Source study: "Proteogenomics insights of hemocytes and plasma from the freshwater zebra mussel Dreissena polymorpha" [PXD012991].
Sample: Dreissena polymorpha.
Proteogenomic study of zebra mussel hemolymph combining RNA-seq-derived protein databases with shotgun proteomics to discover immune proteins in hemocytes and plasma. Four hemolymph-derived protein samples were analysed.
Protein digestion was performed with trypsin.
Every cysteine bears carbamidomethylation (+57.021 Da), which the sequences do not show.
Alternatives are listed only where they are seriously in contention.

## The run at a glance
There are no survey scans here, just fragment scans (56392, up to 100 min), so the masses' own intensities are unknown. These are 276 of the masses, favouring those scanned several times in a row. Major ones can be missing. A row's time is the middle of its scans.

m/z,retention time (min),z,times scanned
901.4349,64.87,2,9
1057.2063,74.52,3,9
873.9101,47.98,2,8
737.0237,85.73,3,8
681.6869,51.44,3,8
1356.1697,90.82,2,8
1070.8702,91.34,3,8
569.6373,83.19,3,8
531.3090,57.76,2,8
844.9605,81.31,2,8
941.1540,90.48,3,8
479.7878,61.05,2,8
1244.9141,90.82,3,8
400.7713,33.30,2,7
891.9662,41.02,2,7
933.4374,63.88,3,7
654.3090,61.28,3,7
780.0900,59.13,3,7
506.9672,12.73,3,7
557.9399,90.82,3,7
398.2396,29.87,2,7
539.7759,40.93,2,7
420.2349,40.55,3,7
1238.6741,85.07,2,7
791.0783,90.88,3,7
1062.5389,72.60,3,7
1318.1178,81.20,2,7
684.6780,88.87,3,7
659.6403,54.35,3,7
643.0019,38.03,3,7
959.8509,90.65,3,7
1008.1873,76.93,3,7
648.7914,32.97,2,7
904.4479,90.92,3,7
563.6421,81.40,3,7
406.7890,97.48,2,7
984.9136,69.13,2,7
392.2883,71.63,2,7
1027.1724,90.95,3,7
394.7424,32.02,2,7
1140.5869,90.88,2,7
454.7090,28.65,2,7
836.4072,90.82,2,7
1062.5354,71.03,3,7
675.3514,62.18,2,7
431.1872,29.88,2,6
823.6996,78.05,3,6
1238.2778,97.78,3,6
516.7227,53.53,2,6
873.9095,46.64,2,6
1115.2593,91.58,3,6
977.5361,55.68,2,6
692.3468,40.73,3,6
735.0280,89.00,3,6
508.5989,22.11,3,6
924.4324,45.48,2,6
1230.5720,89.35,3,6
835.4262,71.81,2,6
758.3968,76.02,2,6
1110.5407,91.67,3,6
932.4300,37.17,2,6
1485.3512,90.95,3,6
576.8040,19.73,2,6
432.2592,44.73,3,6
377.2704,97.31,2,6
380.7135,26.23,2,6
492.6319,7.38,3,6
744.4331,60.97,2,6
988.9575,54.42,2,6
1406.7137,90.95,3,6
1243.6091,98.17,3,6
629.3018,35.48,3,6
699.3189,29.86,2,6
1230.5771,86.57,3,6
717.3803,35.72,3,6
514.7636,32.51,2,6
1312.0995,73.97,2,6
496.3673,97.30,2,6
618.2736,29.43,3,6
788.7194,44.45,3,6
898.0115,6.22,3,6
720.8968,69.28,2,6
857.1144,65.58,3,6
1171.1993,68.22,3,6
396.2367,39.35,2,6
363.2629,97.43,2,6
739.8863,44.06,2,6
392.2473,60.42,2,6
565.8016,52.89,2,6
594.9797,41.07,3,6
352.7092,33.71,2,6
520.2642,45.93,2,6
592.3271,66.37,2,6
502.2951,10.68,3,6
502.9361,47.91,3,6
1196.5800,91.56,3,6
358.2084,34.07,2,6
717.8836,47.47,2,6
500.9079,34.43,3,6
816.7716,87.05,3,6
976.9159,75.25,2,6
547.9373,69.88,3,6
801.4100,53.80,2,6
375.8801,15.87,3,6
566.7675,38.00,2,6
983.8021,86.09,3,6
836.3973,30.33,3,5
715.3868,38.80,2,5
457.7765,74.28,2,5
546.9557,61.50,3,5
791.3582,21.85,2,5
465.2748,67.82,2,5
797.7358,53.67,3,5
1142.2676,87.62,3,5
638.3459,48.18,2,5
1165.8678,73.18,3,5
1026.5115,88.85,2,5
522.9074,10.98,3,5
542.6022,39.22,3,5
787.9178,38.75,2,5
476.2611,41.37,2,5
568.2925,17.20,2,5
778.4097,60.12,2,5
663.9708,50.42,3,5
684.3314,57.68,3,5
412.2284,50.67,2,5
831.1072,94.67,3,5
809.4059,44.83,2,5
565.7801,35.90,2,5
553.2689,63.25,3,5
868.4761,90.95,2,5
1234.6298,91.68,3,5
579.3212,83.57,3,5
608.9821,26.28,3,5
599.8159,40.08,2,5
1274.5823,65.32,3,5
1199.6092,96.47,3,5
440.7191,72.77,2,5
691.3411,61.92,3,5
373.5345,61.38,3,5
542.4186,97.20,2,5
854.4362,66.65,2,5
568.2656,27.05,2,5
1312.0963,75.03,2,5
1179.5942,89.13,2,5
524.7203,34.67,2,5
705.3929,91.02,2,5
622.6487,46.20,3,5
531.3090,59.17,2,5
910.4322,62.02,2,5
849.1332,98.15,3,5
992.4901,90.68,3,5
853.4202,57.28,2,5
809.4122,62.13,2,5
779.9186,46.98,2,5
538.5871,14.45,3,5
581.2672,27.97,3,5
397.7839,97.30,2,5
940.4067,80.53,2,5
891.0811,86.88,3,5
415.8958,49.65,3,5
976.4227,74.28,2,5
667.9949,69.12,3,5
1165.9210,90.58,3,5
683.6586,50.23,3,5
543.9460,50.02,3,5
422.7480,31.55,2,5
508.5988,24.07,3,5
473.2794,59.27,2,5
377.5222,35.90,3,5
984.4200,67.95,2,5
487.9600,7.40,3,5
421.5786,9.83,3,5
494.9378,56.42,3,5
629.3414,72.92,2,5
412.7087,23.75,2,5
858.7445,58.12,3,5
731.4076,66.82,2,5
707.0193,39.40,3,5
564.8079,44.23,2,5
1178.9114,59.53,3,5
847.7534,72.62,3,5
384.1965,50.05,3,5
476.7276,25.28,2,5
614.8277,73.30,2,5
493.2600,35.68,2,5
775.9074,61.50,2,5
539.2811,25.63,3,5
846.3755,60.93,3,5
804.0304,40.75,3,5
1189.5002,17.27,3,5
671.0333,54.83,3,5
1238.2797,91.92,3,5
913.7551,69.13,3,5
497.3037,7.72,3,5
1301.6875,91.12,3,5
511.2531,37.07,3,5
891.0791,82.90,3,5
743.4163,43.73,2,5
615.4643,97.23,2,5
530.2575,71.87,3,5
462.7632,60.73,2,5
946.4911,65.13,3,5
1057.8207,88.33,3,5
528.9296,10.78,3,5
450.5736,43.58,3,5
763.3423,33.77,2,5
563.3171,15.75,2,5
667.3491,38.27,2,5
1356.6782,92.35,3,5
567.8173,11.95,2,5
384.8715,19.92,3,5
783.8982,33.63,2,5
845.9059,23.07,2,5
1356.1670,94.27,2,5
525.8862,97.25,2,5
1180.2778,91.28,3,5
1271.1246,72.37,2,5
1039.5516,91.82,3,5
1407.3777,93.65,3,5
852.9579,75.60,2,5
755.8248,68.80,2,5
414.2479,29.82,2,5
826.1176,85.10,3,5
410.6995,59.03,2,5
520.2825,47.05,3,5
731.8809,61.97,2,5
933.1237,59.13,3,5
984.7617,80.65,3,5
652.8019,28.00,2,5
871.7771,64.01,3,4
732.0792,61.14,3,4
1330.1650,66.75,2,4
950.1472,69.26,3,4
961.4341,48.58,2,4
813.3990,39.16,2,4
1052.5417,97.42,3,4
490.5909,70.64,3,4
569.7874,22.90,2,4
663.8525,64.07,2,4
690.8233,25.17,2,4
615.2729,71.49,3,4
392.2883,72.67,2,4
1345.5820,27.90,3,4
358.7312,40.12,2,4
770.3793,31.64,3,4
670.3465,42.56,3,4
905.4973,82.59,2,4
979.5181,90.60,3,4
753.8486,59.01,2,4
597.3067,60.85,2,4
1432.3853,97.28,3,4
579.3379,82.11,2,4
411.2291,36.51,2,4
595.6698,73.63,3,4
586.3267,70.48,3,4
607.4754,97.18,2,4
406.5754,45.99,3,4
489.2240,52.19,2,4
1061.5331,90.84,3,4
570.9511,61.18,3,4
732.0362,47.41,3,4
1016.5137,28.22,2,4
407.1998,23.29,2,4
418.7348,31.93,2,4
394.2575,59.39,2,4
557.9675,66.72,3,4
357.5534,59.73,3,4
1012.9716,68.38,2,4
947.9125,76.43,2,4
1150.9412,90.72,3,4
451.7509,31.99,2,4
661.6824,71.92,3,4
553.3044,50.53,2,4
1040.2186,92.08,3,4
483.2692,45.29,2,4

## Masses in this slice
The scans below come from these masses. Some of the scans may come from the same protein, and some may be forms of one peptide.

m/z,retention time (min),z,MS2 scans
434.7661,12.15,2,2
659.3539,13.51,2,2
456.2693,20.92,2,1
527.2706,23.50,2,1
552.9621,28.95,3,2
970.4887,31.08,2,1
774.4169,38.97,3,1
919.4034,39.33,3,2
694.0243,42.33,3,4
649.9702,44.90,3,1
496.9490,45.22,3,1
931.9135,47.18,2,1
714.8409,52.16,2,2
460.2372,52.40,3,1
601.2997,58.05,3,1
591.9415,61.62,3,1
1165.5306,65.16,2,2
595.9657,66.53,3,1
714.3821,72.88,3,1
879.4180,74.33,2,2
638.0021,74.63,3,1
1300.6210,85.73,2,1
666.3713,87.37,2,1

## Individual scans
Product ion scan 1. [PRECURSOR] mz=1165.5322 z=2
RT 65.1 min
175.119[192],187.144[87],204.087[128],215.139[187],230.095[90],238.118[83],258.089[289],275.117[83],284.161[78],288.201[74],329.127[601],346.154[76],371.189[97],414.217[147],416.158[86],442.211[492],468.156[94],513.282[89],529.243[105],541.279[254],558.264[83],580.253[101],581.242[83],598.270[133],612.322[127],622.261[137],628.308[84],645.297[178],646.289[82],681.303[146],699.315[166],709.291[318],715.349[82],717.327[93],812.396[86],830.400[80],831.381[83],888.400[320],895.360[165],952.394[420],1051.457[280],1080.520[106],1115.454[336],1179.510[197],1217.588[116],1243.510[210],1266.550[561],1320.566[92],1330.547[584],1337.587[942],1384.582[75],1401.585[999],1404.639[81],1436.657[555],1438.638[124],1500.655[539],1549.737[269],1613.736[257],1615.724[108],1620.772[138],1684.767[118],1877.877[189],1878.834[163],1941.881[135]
Peak identities: y1+ = 175.12 | y5+ = 622.26 | y6+ = 709.29 | y8+ = 952.39 | y9+ = 1115.45 | y10+ = 1243.51 | y11+ = 1330.55 | y12+ = 1401.59 | y13+ = 1500.66 | y14+ = 1613.74 | y15+ = 1684.77 | b2+ = 215.14 | b6+ = 646.29 | b7+ = 717.33 | b8+ = 830.40 | y5-CH4SO+ = 558.26 | y6-CH4SO+ = 645.30 | y8-CH4SO+ = 888.40 | y9-CH4SO+ = 1051.46 | y10-CH4SO+ = 1179.51 | y11-CH4SO+ = 1266.55 | y12-CH4SO+ = 1337.59 | y13-CH4SO+ = 1436.66 | y14-CH4SO+ = 1549.74 | y15-CH4SO+ = 1620.77 | b3-H2O+ = 284.16 | b4-H2O+ = 371.19 | b7-H2O+ = 699.32 | b8-H2O+ = 812.40 | a2+ = 187.14 | internal PC-CO = 230.10 | internal PC = 258.09 | internal PCA = 329.13 | internal SPCA = 416.16 | internal PCAL = 442.21 | internal PCALV = 541.28
Likeliest peptide: LTSSPCALVASQYGWSGNM[+15.9949]ER, 0.99
From: Histidine kinase/HSP90-like ATPase domain-containing protein (DPMN_005153, A0A9D4MS56)

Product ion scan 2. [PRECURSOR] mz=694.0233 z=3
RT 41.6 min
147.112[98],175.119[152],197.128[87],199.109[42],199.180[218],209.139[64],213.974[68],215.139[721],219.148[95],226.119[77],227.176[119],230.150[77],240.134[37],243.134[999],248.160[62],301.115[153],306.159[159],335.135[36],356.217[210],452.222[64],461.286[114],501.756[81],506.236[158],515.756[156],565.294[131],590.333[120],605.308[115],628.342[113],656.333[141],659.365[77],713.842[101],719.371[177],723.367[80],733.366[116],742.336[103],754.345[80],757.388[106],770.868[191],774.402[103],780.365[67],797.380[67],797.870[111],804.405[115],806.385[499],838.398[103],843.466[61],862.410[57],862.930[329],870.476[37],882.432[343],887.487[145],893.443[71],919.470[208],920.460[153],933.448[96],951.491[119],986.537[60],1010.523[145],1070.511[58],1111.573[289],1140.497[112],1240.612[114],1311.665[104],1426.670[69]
Peak identities: y1+ = 147.11 | y2+ = 248.16 | y4+ = 452.22 | y5+ = 565.29 | y7+ = 723.37 | y8+ = 838.40 | y9+ = 951.49 | b7+ = 780.37 | b8+ = 893.44 | b9++ = 515.76 | y2-H2O+ = 230.15 | y8-CH4SO+ = 774.40 | y9-CH4SO+ = 887.49 | b10-H2O+ = 1111.57
Likeliest peptide: ADKDNHVLHVIDTGIGM[+15.9949]TK, 0.99
From: Histidine kinase/HSP90-like ATPase domain-containing protein (DPMN_005153, A0A9D4MS56)

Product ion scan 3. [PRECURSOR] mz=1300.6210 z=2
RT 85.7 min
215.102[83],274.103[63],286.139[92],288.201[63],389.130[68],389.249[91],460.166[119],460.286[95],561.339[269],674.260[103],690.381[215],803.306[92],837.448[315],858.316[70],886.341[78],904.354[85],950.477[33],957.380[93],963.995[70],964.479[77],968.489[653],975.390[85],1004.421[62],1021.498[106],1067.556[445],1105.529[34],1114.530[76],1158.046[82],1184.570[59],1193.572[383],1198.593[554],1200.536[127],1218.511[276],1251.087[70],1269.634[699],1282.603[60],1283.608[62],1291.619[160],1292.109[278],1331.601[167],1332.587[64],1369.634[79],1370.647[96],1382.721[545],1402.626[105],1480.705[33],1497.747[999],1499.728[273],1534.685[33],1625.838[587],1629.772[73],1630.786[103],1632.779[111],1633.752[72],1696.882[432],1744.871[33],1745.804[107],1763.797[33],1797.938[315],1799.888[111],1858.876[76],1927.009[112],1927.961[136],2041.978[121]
Peak identities: y2+ = 288.20 | y3+ = 389.25 | y4+ = 460.29 | y5+ = 561.34 | y6+ = 690.38 | y7+ = 837.45 | y8+ = 968.49 | y9+ = 1067.56 | y10+ = 1198.59 | y11+ = 1269.63 | y12+ = 1382.72 | y13+ = 1497.75 | y14+ = 1625.84 | y15+ = 1696.88 | y16+ = 1797.94 | y17++ = 964.00 | y18+ = 2041.98 | y18++ = 1021.50 | y20++ = 1114.53 | y21++ = 1158.05 | y22++ = 1193.57 | y23++ = 1251.09 | b2+ = 215.10 | b3+ = 286.14 | b7+ = 674.26 | b8+ = 803.31 | b9+ = 904.35 | b10+ = 975.39 | b12+ = 1218.51 | b13+ = 1331.60 | b14+ = 1402.63 | b17+ = 1763.80 | y8-H2O+ = 950.48 | y13-NH3+ = 1480.71 | y20-H2O++ = 1105.53 | y22-H2O++ = 1184.57 | b9-H2O+ = 886.34 | b10-H2O+ = 957.38 | b17-H2O+ = 1745.80 | p-H2O++ = 1291.62 | p-NH3++ = 1292.11 | internal DAS = 274.10 | internal SGED = 389.13
Likeliest peptide: VDASGEDETAKDLAMVMFETATLR, 0.99
From: Histidine kinase/HSP90-like ATPase domain-containing protein (DPMN_005153, A0A9D4MS56)

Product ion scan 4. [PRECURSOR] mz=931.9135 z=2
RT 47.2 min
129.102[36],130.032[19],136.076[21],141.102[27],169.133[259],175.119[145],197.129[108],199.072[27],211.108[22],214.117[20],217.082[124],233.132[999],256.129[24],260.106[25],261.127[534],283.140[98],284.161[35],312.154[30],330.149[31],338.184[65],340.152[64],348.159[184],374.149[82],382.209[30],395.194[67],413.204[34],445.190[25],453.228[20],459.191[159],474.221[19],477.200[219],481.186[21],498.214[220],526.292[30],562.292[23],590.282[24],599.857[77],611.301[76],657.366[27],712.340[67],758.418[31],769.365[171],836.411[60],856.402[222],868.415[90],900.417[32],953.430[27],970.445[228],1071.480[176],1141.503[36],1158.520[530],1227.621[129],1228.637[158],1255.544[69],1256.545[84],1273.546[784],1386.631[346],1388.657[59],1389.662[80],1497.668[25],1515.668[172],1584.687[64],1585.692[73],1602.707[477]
Peak identities: y1+ = 175.12 | y2+ = 338.18 | y3+ = 498.21 | y4+ = 611.30 | y5+ = 712.34 | y6+ = 769.37 | y7+ = 856.40 | y8+ = 970.45 | y9+ = 1071.48 | y10+ = 1158.52 | y11+ = 1273.55 | y12+ = 1386.63 | y13+ = 1515.67 | y14+ = 1602.71 | b2+ = 261.13 | b3+ = 348.16 | b4+ = 477.20 | b5+ = 590.28 | y3-NH3+ = 481.19 | y10-NH3+ = 1141.50 | y11-H2O+ = 1255.54 | y13-H2O+ = 1497.67 | y14-H2O+ = 1584.69 | y14-NH3+ = 1585.69 | b2-CH4SO+ = 197.13 | b3-CH4SO+ = 284.16 | b3-H2O+ = 330.15 | b4-CH4SO+ = 413.20 | b4-H2O+ = 459.19 | a2+ = 233.13 | a5+ = 562.29 | internal SE-H2O = 199.07 | internal SE = 217.08 | internal SEID = 445.19 | imm Y = 136.08 | y11-H2O+ isotope = 1256.55
Likeliest peptide: M[+15.9949]ISEIDSTNSGTICYR, 0.99
From: EF-hand domain-containing protein (DPMN_051188, A0A9D4CHF6)

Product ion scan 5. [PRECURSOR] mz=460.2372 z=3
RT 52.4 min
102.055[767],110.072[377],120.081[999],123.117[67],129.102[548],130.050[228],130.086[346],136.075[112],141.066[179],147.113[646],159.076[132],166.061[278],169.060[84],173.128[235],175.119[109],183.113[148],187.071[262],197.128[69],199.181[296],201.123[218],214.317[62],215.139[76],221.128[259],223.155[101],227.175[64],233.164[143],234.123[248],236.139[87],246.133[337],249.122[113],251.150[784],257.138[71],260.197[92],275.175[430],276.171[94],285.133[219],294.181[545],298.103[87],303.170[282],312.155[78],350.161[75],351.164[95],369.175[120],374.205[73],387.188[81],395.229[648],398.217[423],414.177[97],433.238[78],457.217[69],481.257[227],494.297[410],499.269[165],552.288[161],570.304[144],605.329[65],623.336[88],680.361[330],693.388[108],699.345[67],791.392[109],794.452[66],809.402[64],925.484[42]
Peak identities: y1+ = 147.11 | y2+ = 294.18 | y3+ = 395.23 | y4+ = 494.30 | y5+ = 623.34 | y6+ = 680.36 | y7+ = 809.40 | b2+ = 251.15 | b3+ = 398.22 | b4+ = 499.27 | b5+ = 570.30 | b6+ = 699.35 | y1-H2O+ = 129.10 | y1-NH3+ = 130.09 | y2-H2O+ = 276.17 | y5-H2O+ = 605.33 | y5-H2O++ = 303.17 | y7-H2O+ = 791.39 | b4-H2O+ = 481.26 | b5-H2O+ = 552.29 | a2+ = 223.16 | internal EG-CO = 159.08 | internal EG-H2O = 169.06 | internal VT-CO = 173.13 | internal VT-H2O = 183.11 | internal EG = 187.07 | internal VT = 201.12 | internal FT-CO = 221.13 | internal FT = 249.12 | internal HF-CO = 257.14 | internal HF = 285.13 | internal GEVT = 387.19 | internal HFTA = 457.22 | imm E = 102.06 | imm H = 110.07 | imm F = 120.08
Likeliest peptide: IHFTAEGEVTFK, 0.99
From: Histidine kinase/HSP90-like ATPase domain-containing protein (DPMN_005153, A0A9D4MS56)

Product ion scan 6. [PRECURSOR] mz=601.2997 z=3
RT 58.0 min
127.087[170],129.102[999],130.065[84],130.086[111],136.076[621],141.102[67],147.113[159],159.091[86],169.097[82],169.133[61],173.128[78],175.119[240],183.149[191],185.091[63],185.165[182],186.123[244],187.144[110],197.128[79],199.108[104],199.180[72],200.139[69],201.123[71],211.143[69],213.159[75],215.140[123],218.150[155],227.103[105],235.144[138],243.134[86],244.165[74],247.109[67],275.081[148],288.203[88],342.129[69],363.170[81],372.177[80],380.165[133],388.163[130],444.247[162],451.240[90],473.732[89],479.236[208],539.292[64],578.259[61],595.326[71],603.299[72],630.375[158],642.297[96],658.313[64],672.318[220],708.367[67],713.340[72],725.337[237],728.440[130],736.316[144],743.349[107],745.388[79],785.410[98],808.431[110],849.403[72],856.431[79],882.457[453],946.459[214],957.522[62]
Peak identities: y1+ = 175.12 | y6+ = 736.32 | y7+ = 849.40 | y8+ = 946.46 | y8++ = 473.73 | b4+ = 380.17 | b5+ = 479.24 | b6+ = 642.30 | b7+ = 743.35 | b7++ = 372.18 | b8+ = 856.43 | y6-CH4SO+ = 672.32 | y7-CH4SO+ = 785.41 | y8-CH4SO+ = 882.46 | b7-H2O+ = 725.34 | b7-H2O++ = 363.17 | a5+ = 451.24 | imm Y = 136.08 | imm W = 159.09
Likeliest peptide: HGGQVYTIPLGGM[+15.9949]WNR, 0.99
From: Proteasome subunit beta (DPMN_124195, A0A9D4GT30)

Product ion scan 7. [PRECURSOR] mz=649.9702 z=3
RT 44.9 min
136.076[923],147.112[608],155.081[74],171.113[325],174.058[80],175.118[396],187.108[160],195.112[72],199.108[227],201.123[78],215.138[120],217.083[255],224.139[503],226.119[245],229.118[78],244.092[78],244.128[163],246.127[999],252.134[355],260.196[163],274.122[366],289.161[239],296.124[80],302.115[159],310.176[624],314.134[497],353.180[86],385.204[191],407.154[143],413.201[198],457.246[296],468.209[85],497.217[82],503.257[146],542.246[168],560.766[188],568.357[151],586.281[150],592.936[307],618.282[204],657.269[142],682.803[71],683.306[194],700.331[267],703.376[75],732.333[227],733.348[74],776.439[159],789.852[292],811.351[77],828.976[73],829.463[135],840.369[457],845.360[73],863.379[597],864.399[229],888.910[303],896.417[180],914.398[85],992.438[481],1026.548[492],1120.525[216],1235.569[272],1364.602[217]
Peak identities: y1+ = 147.11 | y2+ = 310.18 | y3+ = 457.25 | y4+ = 586.28 | y5+ = 700.33 | y6+ = 863.38 | y7+ = 992.44 | y8+ = 1120.53 | y8++ = 560.77 | y9+ = 1235.57 | y9++ = 618.28 | y10+ = 1364.60 | y10++ = 682.80 | y11++ = 732.33 | y12++ = 789.85 | y13++ = 840.37 | y14++ = 888.91 | y14+++ = 592.94 | y5-NH3+ = 683.31 | b2-NH3+ = 252.13 | b3-NH3+ = 353.18 | b4-NH3+ = 468.21 | b7-NH3+ = 811.35 | internal PT-CO = 171.11 | internal PT = 199.11 | internal VE-CO = 201.12 | internal TD = 217.08 | internal VE = 229.12 | internal NE = 244.09 | internal DK = 244.13 | internal PTD-H2O = 296.12 | internal PTD = 314.13 | internal EYN = 407.15 | internal PTDV = 413.20 | internal PTDVE = 542.25 | internal PTDVED = 657.27 | imm Y = 136.08
Likeliest peptide: K[+43.0058]PTDVEDKEYNEFYK, 0.65; [+43.0058]-KPTDVEDKEYNEFYK, 0.25
From: Histidine kinase/HSP90-like ATPase domain-containing protein (DPMN_005153, A0A9D4MS56)

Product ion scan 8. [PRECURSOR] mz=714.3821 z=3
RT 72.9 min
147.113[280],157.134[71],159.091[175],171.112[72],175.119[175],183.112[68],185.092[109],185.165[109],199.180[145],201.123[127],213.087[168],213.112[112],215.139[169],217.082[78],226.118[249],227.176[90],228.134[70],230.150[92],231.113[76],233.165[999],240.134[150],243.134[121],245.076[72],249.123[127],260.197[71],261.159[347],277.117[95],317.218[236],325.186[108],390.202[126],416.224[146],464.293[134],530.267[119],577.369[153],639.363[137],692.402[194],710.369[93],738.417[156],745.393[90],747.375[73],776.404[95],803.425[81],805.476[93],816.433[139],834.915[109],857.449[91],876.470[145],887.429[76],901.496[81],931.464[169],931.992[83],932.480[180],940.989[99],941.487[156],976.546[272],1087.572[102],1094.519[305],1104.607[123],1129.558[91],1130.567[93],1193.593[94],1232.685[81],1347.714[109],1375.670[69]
Peak identities: y1+ = 147.11 | y2+ = 260.20 | y3+ = 317.22 | y5+ = 577.37 | y6+ = 692.40 | y7+ = 805.48 | y9+ = 976.55 | y10+ = 1104.61 | y12+ = 1347.71 | y13++ = 738.42 | y15++ = 876.47 | y16++ = 940.99 | b2+ = 261.16 | b3+ = 390.20 | y10-NH3+ = 1087.57 | y16-H2O++ = 931.99 | b6-H2O+ = 776.40 | a2+ = 233.17 | internal GL = 171.11 | internal LE-CO = 215.14 | internal NI = 228.13 | internal LE = 243.13 | internal EF-CO = 249.12 | internal EF = 277.12 | y16++ isotope = 941.49
Likeliest peptide: FLEFEKDKQGNIDLFGLK, 0.99
From: EF-hand domain-containing protein (DPMN_051188, A0A9D4CHF6)

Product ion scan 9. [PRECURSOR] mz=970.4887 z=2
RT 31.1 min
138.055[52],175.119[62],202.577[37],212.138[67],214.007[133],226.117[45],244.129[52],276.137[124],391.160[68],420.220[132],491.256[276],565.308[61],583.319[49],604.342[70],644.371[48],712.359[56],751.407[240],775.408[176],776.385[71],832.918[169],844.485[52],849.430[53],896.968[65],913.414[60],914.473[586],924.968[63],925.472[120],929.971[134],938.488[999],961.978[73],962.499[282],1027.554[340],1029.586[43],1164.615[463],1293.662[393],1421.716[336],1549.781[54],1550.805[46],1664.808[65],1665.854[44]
Peak identities: y1+ = 175.12 | y4+ = 420.22 | y5+ = 491.26 | y6+ = 604.34 | y7+ = 751.41 | y8+ = 914.47 | y9+ = 1027.55 | y10+ = 1164.62 | y11+ = 1293.66 | y12+ = 1421.72 | y13++ = 775.41 | y14++ = 832.92 | y15++ = 896.97 | b2+ = 276.14 | b3+ = 391.16 | b7+ = 913.41 | b2-CH4SO+ = 212.14 | b5-CH4SO+ = 583.32 | b6-CH4SO+ = 712.36 | b8-CH4SO+ = 962.50 | p-CH4SO++ = 938.49 | p-NH3++ = 961.98 | internal KD = 244.13
Likeliest peptide: M[+15.9949]KDKQEHIYFIAGTSR, 0.99
From: Histidine kinase/HSP90-like ATPase domain-containing protein (DPMN_005153, A0A9D4MS56)

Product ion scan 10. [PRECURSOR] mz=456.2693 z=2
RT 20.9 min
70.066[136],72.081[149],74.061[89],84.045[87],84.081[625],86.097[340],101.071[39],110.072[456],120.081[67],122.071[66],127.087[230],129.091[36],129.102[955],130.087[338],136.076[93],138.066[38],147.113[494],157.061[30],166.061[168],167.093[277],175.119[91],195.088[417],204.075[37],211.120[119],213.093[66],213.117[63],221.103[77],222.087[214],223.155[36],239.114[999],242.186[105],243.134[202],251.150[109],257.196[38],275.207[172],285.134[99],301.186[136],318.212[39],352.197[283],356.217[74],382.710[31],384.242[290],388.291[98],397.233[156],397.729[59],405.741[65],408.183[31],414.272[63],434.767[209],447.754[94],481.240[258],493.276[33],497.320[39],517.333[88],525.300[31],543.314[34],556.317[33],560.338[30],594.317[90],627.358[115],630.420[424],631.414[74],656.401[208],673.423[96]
Peak identities: y1+ = 147.11 | y2+ = 318.21 | y4+ = 560.34 | y5+ = 673.42 | y6++ = 405.74 | b2+ = 239.11 | b3+ = 352.20 | b4+ = 481.24 | b5+ = 594.32 | y1-H2O+ = 129.10 | y1-NH3+ = 130.09 | y2-NH3+ = 301.19 | y3-NH3+ = 414.27 | y4-NH3+ = 543.31 | y5-NH3+ = 656.40 | y6-NH3++ = 397.23 | b2-H2O+ = 221.10 | a1+ = 74.06 | a2+ = 211.12 | p-NH3++ = 447.75 | internal HL-CO = 223.16 | internal LE = 243.13 | internal HL = 251.15 | internal LEI = 356.22 | internal HLEI = 493.28 | imm E-H2O = 84.05 | imm K-NH3 = 84.08 | imm L/I = 86.10 | imm H = 110.07
Likeliest peptide: THLEIK[+43.0058]K, 0.85
From: EF-hand domain-containing protein (DPMN_051188, A0A9D4CHF6)

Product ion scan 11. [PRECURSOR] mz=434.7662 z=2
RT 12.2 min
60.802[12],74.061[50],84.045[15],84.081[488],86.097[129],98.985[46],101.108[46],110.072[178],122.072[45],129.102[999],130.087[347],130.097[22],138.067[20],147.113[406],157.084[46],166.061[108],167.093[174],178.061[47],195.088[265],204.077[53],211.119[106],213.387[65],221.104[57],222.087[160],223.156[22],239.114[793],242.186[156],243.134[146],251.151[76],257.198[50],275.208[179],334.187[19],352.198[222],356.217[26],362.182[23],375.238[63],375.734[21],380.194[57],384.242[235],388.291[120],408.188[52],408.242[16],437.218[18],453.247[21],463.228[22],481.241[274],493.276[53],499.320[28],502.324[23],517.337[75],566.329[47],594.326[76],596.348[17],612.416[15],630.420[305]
Relative to scan 10, the neutral mass is about 43.01 Da lighter. Shared peaks include scan 10's b2+, b3+, b4+, b5+ and y1+. Moved by the same mass, divided by the ion's charge: that scan's y2+ to 275.21, y4+ to 517.34, y5+ to 630.42, y6++ to 384.24.
Peak identities: y1+ = 147.11 | y2+ = 275.21 | y3+ = 388.29 | y4+ = 517.34 | y5+ = 630.42 | y6++ = 384.24 | b2+ = 239.11 | b3+ = 352.20 | b4+ = 481.24 | b5+ = 594.33 | y1-H2O+ = 129.10 | y1-NH3+ = 130.09 | y2-H2O+ = 257.20 | y4-H2O+ = 499.32 | y6-H2O++ = 375.24 | b2-H2O+ = 221.10 | b3-H2O+ = 334.19 | b4-H2O+ = 463.23 | a1+ = 74.06 | a2+ = 211.12 | a4+ = 453.25 | a5+ = 566.33 | internal HL-CO = 223.16 | internal IK = 242.19 | internal LE = 243.13 | internal HL = 251.15 | internal LEI = 356.22 | internal HLE-H2O = 362.18 | internal HLE = 380.19 | internal HLEI = 493.28 | imm E-H2O = 84.05 | imm K-NH3 = 84.08 | imm L/I = 86.10 | imm K = 101.11 | imm H = 110.07
Likeliest peptide: THLEIKK, 0.99
From: EF-hand domain-containing protein (DPMN_051188, A0A9D4CHF6)

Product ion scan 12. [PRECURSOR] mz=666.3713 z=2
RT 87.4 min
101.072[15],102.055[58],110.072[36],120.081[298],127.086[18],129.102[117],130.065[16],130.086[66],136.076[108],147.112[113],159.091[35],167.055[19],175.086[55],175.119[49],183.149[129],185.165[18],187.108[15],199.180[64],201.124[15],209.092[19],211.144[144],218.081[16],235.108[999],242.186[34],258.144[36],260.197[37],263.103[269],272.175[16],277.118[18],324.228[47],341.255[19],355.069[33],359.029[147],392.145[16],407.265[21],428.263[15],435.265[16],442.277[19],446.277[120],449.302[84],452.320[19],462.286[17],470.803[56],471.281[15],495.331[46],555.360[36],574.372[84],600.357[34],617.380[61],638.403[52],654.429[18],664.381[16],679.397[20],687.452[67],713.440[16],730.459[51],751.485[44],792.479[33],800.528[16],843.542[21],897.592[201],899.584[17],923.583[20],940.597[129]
Peak identities: y1+ = 147.11 | y2+ = 260.20 | y3+ = 446.28 | y4+ = 617.38 | y5+ = 730.46 | y6+ = 843.54 | y7+ = 940.60 | y7++ = 470.80 | b2+ = 263.10 | b3+ = 392.15 | y1-H2O+ = 129.10 | y1-NH3+ = 130.09 | y2-H2O+ = 242.19 | y3-H2O+ = 428.26 | y4-NH3+ = 600.36 | y5-NH3+ = 713.44 | y7-NH3+ = 923.58 | y7-NH3++ = 462.29 | a2+ = 235.11 | internal PL-CO = 183.15 | internal PL = 211.14 | internal FE = 277.12 | internal PLI = 324.23 | internal PLIK[+43.0058] = 495.33 | imm E = 102.06 | imm F = 120.08 | imm W = 159.09
Likeliest peptide: DFEPLIK[+43.0058]WLK, 0.90
From: Histidine kinase/HSP90-like ATPase domain-containing protein (DPMN_005153, A0A9D4MS56)

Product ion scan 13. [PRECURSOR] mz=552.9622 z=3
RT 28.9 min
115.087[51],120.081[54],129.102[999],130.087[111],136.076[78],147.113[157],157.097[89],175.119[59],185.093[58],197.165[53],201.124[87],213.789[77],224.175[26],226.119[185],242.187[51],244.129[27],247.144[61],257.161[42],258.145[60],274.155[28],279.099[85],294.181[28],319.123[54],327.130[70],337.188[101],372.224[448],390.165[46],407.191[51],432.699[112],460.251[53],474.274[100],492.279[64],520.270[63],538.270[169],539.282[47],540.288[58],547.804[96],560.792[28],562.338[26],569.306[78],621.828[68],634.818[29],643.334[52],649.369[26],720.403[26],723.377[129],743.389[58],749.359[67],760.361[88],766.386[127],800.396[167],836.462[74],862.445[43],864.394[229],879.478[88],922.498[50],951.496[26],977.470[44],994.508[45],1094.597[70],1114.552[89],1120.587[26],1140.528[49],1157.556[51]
Peak identities: y1+ = 147.11 | y3+ = 372.22 | y4++ = 244.13 | y9++ = 569.31 | b3+ = 407.19 | b4+ = 520.27 | b10++ = 643.33 | y1-H2O+ = 129.10 | y1-NH3+ = 130.09 | y2-H2O+ = 257.16 | y2-NH3+ = 258.15 | y6-NH3+ = 723.38 | y9-NH3+ = 1120.59 | y9-NH3++ = 560.79 | b2-H2O+ = 274.16 | b3-NH3+ = 390.17 | b10-NH3++ = 634.82 | a4+ = 492.28 | internal K[+43.0058]RPD = 540.29 | internal PEK[+43.0058]RPD = 766.39 | imm Y = 136.08
Likeliest peptide: KYDLPEK[+43.0058]RPDPQK, 0.35
From: EF-hand domain-containing protein (DPMN_051188, A0A9D4CHF6), if the peptide is right

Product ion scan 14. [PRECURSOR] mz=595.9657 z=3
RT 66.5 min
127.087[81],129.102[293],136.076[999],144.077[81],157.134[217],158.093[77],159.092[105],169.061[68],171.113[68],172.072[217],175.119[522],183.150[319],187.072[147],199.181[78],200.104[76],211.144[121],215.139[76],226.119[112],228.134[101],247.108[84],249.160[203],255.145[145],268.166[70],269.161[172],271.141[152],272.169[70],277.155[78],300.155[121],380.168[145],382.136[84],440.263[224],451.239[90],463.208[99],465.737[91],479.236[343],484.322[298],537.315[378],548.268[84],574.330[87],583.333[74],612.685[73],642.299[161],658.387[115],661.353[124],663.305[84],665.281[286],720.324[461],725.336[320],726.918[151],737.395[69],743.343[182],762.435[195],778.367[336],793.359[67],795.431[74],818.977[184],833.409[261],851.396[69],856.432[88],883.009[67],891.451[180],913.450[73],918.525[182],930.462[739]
Against scan 6, the neutral mass is about 16.00 Da lighter. Recurring here: scan 6's b4+, b5+, b6+, b7+, b8+ and y1+. Moved by the same mass, divided by the ion's charge: that scan's y6+ to 720.32, y7+ to 833.41, y8+ to 930.46, y8++ to 465.74.
Peak identities: y1+ = 175.12 | y5+ = 663.31 | y6+ = 720.32 | y7+ = 833.41 | y8+ = 930.46 | y8++ = 465.74 | b4+ = 380.17 | b5+ = 479.24 | b6+ = 642.30 | b7+ = 743.34 | b8+ = 856.43 | y1-NH3+ = 158.09 | b7-H2O+ = 725.34 | a5+ = 451.24 | internal LG = 171.11 | internal IP-CO = 183.15 | internal IP = 211.14 | internal TI = 215.14 | internal QV = 228.13 | internal PLG = 268.17 | imm Y = 136.08 | imm W = 159.09
Likeliest peptide: HGGQVYTIPLGGMWNR, 0.99
From: Proteasome subunit beta (DPMN_124195, A0A9D4GT30)

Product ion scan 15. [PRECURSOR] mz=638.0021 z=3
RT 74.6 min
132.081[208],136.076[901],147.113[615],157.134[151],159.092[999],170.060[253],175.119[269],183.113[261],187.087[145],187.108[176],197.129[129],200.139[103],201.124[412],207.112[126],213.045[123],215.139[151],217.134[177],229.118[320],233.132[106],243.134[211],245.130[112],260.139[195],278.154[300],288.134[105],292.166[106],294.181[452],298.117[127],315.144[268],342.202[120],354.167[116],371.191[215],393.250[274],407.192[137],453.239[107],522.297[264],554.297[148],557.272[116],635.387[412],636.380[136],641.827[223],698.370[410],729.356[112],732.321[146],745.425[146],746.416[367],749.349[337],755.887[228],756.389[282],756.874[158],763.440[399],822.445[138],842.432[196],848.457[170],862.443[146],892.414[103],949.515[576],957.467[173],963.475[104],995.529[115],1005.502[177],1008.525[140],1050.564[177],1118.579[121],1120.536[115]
Peak identities: y1+ = 147.11 | y2+ = 294.18 | y3+ = 393.25 | y3++ = 197.13 | y4+ = 522.30 | y5+ = 635.39 | y6+ = 763.44 | y7+ = 949.52 | y8+ = 1050.56 | b2+ = 292.17 | b3+ = 407.19 | b6+ = 749.35 | b7+ = 862.44 | b8+ = 963.48 | y6-H2O+ = 745.43 | y6-NH3+ = 746.42 | b6-NH3+ = 732.32 | internal VE-CO = 201.12 | internal LT = 215.14 | internal VE = 229.12 | internal LE = 243.13 | internal TW-CO = 260.14 | internal TW = 288.13 | internal WQ = 315.14 | internal LEV = 342.20 | internal QLE = 371.19 | internal WQLE = 557.27 | imm Y = 136.08 | imm W = 159.09
Likeliest peptide: YKDVENLTWQLEVFK, 0.99
From: EF-hand domain-containing protein (DPMN_051188, A0A9D4CHF6)

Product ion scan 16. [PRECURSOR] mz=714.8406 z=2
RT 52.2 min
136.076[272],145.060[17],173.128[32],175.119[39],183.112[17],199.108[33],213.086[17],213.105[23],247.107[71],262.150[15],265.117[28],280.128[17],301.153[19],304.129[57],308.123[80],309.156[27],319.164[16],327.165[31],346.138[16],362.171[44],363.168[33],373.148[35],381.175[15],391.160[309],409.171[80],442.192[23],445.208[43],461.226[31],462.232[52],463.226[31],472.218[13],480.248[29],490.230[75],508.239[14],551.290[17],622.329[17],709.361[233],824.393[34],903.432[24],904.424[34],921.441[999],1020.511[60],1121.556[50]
Peak identities: y1+ = 175.12 | y2+ = 262.15 | y5+ = 551.29 | y6+ = 622.33 | y7+ = 709.36 | y8+ = 824.39 | y9+ = 921.44 | y9++ = 461.23 | y10+ = 1020.51 | y11+ = 1121.56 | b2+ = 145.06 | b3+ = 308.12 | b4+ = 409.17 | b5+ = 508.24 | y4-NH3+ = 463.23 | y9-H2O+ = 903.43 | b4-H2O+ = 391.16 | b5-H2O+ = 490.23 | a3+ = 280.13 | a4+ = 381.18 | internal PD = 213.09 | internal YT-H2O = 247.11 | internal YT = 265.12 | internal PDSAA = 442.19 | imm Y = 136.08
Likeliest peptide: SGYTVPDSAAFASR, 0.99
From: Histidine kinase/HSP90-like ATPase domain-containing protein (DPMN_005153, A0A9D4MS56)

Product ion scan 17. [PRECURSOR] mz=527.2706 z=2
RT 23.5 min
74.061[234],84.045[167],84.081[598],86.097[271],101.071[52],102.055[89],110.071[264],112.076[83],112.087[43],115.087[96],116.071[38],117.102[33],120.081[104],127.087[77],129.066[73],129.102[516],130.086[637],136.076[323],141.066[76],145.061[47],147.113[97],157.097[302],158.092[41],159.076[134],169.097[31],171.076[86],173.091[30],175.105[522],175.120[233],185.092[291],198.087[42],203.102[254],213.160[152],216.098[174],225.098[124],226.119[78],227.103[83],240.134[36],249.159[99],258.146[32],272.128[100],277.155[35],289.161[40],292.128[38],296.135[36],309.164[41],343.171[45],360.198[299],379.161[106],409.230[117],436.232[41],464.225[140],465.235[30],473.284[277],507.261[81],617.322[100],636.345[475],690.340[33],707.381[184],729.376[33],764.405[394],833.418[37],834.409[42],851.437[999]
Peak identities: y1+ = 175.12 | y2+ = 289.16 | y3+ = 360.20 | y4+ = 473.28 | y5+ = 636.35 | y6+ = 707.38 | y7+ = 764.41 | y8+ = 851.44 | b2+ = 203.10 | y1-NH3+ = 158.09 | y3-NH3+ = 343.17 | y8-H2O+ = 833.42 | y8-NH3+ = 834.41 | b2-H2O+ = 185.09 | a1+ = 74.06 | a2+ = 175.11 | internal GA-CO = 101.07 | internal GA = 129.07 | internal SG = 145.06 | internal SGA-H2O = 198.09 | internal SGA = 216.10 | internal YI-CO = 249.16 | internal YI = 277.16 | internal GAY = 292.13 | internal SGAY = 379.16 | imm L/I = 86.10 | imm R-NH3 = 112.09 | imm Y = 136.08
Likeliest peptide: TTSGAYIANR, 0.99
From: Proteasome subunit beta (DPMN_124195, A0A9D4GT30)

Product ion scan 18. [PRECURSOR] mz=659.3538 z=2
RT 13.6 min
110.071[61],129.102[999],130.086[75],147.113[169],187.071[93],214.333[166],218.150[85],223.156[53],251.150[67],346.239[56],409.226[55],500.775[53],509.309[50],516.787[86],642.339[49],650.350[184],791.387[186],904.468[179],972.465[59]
Peak identities: y1+ = 147.11 | y2+ = 218.15 | y3+ = 346.24 | y7+ = 791.39 | y8+ = 904.47 | y9++ = 516.79 | b2+ = 187.07 | b6+ = 642.34 | b9+ = 972.47 | y1-H2O+ = 129.10 | y1-NH3+ = 130.09 | b5-H2O+ = 509.31 | p-H2O++ = 650.35
Likeliest peptide: EGVKIDQSDKAK, 0.99
From: Histidine kinase/HSP90-like ATPase domain-containing protein (DPMN_005153, A0A9D4MS56)

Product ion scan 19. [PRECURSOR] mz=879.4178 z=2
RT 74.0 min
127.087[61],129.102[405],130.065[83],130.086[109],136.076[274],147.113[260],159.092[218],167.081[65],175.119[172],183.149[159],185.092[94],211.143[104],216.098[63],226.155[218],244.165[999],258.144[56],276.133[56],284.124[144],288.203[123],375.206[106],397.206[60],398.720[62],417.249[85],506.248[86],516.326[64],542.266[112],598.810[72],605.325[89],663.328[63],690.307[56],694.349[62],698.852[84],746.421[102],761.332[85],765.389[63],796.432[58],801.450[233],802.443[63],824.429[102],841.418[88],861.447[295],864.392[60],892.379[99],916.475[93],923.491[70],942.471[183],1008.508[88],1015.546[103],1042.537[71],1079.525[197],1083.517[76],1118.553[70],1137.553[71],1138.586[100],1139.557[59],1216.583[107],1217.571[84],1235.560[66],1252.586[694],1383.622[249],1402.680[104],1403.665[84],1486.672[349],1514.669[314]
Peak identities: y1+ = 147.11 | y2+ = 244.17 | y3+ = 375.21 | y4+ = 506.25 | b4+ = 516.33 | b6+ = 746.42 | b7+ = 861.45 | b8+ = 1008.51 | b9+ = 1137.55 | b10+ = 1252.59 | b11+ = 1383.62 | b12+ = 1514.67 | y1-H2O+ = 129.10 | y1-NH3+ = 130.09 | y2-H2O+ = 226.16 | b10-NH3+ = 1235.56 | a12+ = 1486.67
Likeliest peptide: RVFITEDFEDMMPK, 0.99
From: Histidine kinase/HSP90-like ATPase domain-containing protein (DPMN_005153, A0A9D4MS56)

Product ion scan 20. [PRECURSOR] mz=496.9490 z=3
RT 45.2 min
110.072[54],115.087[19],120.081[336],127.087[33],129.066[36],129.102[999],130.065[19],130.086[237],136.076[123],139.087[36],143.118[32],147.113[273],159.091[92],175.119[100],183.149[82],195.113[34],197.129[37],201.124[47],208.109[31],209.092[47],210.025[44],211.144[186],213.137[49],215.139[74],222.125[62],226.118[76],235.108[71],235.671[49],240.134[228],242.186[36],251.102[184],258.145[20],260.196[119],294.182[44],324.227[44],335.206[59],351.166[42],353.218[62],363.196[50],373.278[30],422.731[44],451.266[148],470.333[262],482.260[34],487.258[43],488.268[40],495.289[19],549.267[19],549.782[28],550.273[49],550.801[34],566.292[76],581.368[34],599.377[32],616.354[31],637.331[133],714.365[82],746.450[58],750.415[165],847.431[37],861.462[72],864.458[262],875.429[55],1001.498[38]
Peak identities: y1+ = 147.11 | y2+ = 260.20 | y3+ = 373.28 | y4+ = 470.33 | y4++ = 235.67 | y5+ = 599.38 | y6+ = 746.45 | y7+ = 861.46 | y8++ = 495.29 | y10++ = 616.35 | b2+ = 258.15 | y1-H2O+ = 129.10 | y1-NH3+ = 130.09 | y2-H2O+ = 242.19 | y5-H2O+ = 581.37 | y7-NH3++ = 422.73 | y9-H2O++ = 550.80 | b2-H2O+ = 240.13 | b3-H2O+ = 353.22 | b4-H2O+ = 482.26 | b6-H2O++ = 363.20 | b8-H2O+ = 1001.50 | b9-H2O++ = 549.78 | b9-NH3++ = 550.27 | internal PLI = 324.23 | internal FEPL = 487.26 | imm F = 120.08
Likeliest peptide: EKLEKDFEPLIK, 0.99
From: Histidine kinase/HSP90-like ATPase domain-containing protein (DPMN_005153, A0A9D4MS56)

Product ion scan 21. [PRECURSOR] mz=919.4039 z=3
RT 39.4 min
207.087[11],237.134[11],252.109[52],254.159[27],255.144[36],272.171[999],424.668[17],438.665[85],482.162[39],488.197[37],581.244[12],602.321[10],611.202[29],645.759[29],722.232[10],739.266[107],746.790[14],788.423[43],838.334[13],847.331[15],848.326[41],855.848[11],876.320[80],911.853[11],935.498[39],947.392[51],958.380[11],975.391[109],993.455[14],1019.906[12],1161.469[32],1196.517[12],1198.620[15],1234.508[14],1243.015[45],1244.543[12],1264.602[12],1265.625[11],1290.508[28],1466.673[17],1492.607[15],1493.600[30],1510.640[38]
Peak identities: y2+ = 272.17 | y5+ = 602.32 | y7+ = 788.42 | y8+ = 935.50 | y13+ = 1466.67 | b2+ = 252.11 | b4+ = 482.16 | b5+ = 611.20 | b6+ = 739.27 | b7+ = 876.32 | b7++ = 438.67 | b8+ = 975.39 | b8++ = 488.20 | b9+ = 1161.47 | b9++ = 581.24 | b10+ = 1290.51 | b10++ = 645.76 | b12++ = 746.79 | b14++ = 847.33 | b21++ = 1243.02 | y2-H2O+ = 254.16 | y2-NH3+ = 255.14 | y21-NH3++ = 1244.54 | b6-NH3+ = 722.23 | b14-H2O++ = 838.33 | b17-NH3++ = 1019.91 | b21-NH3++ = 1234.51 | a7+ = 848.33 | a8+ = 947.39 | internal HV = 237.13
Likeliest peptide: HNDDEQHVWESDSNQFSVSKDPR, 0.99
From: Histidine kinase/HSP90-like ATPase domain-containing protein (DPMN_005153, A0A9D4MS56)

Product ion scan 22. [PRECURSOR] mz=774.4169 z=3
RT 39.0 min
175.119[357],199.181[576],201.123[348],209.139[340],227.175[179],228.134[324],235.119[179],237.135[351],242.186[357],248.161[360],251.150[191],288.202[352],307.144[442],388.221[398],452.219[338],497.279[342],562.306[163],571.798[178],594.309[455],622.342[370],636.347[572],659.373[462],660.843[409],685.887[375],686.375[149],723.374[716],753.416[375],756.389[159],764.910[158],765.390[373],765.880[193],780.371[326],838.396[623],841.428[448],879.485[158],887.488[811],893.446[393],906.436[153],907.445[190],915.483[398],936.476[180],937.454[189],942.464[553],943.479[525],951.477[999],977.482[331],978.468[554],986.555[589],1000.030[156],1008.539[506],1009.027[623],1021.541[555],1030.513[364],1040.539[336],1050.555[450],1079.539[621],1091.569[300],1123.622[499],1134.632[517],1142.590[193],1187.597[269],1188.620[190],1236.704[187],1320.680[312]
Relative to scan 2, the neutral mass is about 241.18 Da heavier. Recurring here: that scan's y2+, y4+, y7+, y8+ and y9+. Moved by the same mass, divided by the ion's charge: scan 2's b7+ to 1021.54 (b9+ here), b8+ to 1134.63 (b10+ here), b9++ to 636.35 (b11++ here).
Peak identities: y2+ = 248.16 | y4+ = 452.22 | y7+ = 723.37 | y8+ = 838.40 | y9+ = 951.48 | y10+ = 1050.56 | y11+ = 1187.60 | y11++ = 594.31 | y19++ = 1040.54 | b2+ = 242.19 | b9+ = 1021.54 | b10+ = 1134.63 | b11++ = 636.35 | b12++ = 685.89 | y4-CH4SO+ = 388.22 | y7-CH4SO+ = 659.37 | y9-CH4SO+ = 887.49 | y10-CH4SO+ = 986.56 | y11-CH4SO++ = 562.31 | y12-CH4SO+ = 1236.70 | b20-NH3++ = 1079.54 | internal GIG = 228.13
Likeliest peptide: IKADKDNHVLHVIDTGIGM[+15.9949]TK, 0.90
From: Histidine kinase/HSP90-like ATPase domain-containing protein (DPMN_005153, A0A9D4MS56)

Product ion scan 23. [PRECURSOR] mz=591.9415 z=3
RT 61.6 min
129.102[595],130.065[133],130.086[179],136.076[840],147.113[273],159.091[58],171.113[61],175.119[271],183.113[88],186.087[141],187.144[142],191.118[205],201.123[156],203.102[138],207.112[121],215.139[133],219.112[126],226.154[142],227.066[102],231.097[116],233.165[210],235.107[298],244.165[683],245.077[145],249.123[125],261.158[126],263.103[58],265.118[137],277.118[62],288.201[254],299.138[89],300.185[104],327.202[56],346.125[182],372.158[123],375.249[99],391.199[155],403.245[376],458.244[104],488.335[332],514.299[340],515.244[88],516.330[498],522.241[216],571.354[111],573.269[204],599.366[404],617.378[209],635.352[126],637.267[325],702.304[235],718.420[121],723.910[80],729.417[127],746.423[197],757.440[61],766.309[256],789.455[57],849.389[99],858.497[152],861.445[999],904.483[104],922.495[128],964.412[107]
Compared with scan 19, this peptide measures about 15.98 Da heavier. Shared peaks include that scan's b4+, b6+, b7+, y1+ and y2+. Shifted by that mass: that scan's y4+ to 522.24.
Peak identities: y1+ = 147.11 | y2+ = 244.17 | y3+ = 391.20 | y4+ = 522.24 | y5+ = 637.27 | y6+ = 766.31 | b3+ = 403.25 | b4+ = 516.33 | b5+ = 617.38 | b6+ = 746.42 | b7+ = 861.45 | y1-H2O+ = 129.10 | y1-NH3+ = 130.09 | y2-H2O+ = 226.15 | y3-CH4SO+ = 327.20 | y4-CH4SO+ = 458.24 | y5-CH4SO+ = 573.27 | y8-CH4SO+ = 964.41 | b5-H2O+ = 599.37 | b5-H2O++ = 300.19 | a3+ = 375.25 | a4+ = 488.34 | a6+ = 718.42 | internal TED = 346.13
Likeliest peptide: RVFITEDFEDMM[+15.9949]PK, 0.85; RVFITEDFEDM[+15.9949]MPK, 0.05
From: Histidine kinase/HSP90-like ATPase domain-containing protein (DPMN_005153, A0A9D4MS56)

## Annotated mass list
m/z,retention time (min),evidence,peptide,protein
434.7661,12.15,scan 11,THLEIKK,EF-hand domain-containing protein (A0A9D4CHF6)
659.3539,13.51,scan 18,EGVKIDQSDKAK,Histidine kinase/HSP90-like ATPase domain-containing protein (A0A9D4MS56)
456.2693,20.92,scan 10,THLEIK[+43.0058]K,EF-hand domain-containing protein (A0A9D4CHF6)
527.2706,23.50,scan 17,TTSGAYIANR,Proteasome subunit beta (A0A9D4GT30)
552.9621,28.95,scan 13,KYDLPEK[+43.0058]RPDPQK (only a guess),"EF-hand domain-containing protein (A0A9D4CHF6), if the peptide is right"
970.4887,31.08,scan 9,M[+15.9949]KDKQEHIYFIAGTSR,Histidine kinase/HSP90-like ATPase domain-containing protein (A0A9D4MS56)
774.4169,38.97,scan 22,IKADKDNHVLHVIDTGIGM[+15.9949]TK,Histidine kinase/HSP90-like ATPase domain-containing protein (A0A9D4MS56)
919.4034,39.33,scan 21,HNDDEQHVWESDSNQFSVSKDPR,Histidine kinase/HSP90-like ATPase domain-containing protein (A0A9D4MS56)
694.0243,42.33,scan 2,ADKDNHVLHVIDTGIGM[+15.9949]TK,Histidine kinase/HSP90-like ATPase domain-containing protein (A0A9D4MS56)
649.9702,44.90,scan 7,K[+43.0058]PTDVEDKEYNEFYK (site uncertain),Histidine kinase/HSP90-like ATPase domain-containing protein (A0A9D4MS56)
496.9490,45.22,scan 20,EKLEKDFEPLIK,Histidine kinase/HSP90-like ATPase domain-containing protein (A0A9D4MS56)
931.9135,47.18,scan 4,M[+15.9949]ISEIDSTNSGTICYR,EF-hand domain-containing protein (A0A9D4CHF6)
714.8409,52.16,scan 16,SGYTVPDSAAFASR,Histidine kinase/HSP90-like ATPase domain-containing protein (A0A9D4MS56)
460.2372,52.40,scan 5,IHFTAEGEVTFK,Histidine kinase/HSP90-like ATPase domain-containing protein (A0A9D4MS56)
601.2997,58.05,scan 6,HGGQVYTIPLGGM[+15.9949]WNR,Proteasome subunit beta (A0A9D4GT30)
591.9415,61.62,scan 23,RVFITEDFEDMM[+15.9949]PK (site uncertain),Histidine kinase/HSP90-like ATPase domain-containing protein (A0A9D4MS56)
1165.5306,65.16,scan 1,LTSSPCALVASQYGWSGNM[+15.9949]ER,Histidine kinase/HSP90-like ATPase domain-containing protein (A0A9D4MS56)
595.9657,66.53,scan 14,HGGQVYTIPLGGMWNR,Proteasome subunit beta (A0A9D4GT30)
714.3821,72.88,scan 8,FLEFEKDKQGNIDLFGLK,EF-hand domain-containing protein (A0A9D4CHF6)
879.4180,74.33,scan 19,RVFITEDFEDMMPK,Histidine kinase/HSP90-like ATPase domain-containing protein (A0A9D4MS56)
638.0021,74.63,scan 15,YKDVENLTWQLEVFK,EF-hand domain-containing protein (A0A9D4CHF6)
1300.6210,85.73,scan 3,VDASGEDETAKDLAMVMFETATLR,Histidine kinase/HSP90-like ATPase domain-containing protein (A0A9D4MS56)
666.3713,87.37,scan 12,DFEPLIK[+43.0058]WLK,Histidine kinase/HSP90-like ATPase domain-containing protein (A0A9D4MS56)

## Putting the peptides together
- Scans 1, 2, 3, 5, 7, 9, 12, 16, 18, 19, 20, 21, 22 and 23: 13 peptides of Histidine kinase/HSP90-like ATPase domain-containing protein (DPMN_005153, A0A9D4MS56). These scans cover residues 136-156, 214-236, 348-362, 375-386, 416-429, 531-546, 594-605, 609-623, 640-660 and 701-738 of its 798 residues.
- Scans 4, 8, 10, 11 and 15: 4 peptides of EF-hand domain-containing protein (DPMN_051188, A0A9D4CHF6). These scans cover residues 68-82, 85-102 and 113-135 of its 178 residues. Scan 13 may belong here too.
- Scans 6, 14 and 17: 2 peptides of Proteasome subunit beta (DPMN_124195, A0A9D4GT30). These scans cover residues 54-63 and 141-156 of its 235 residues.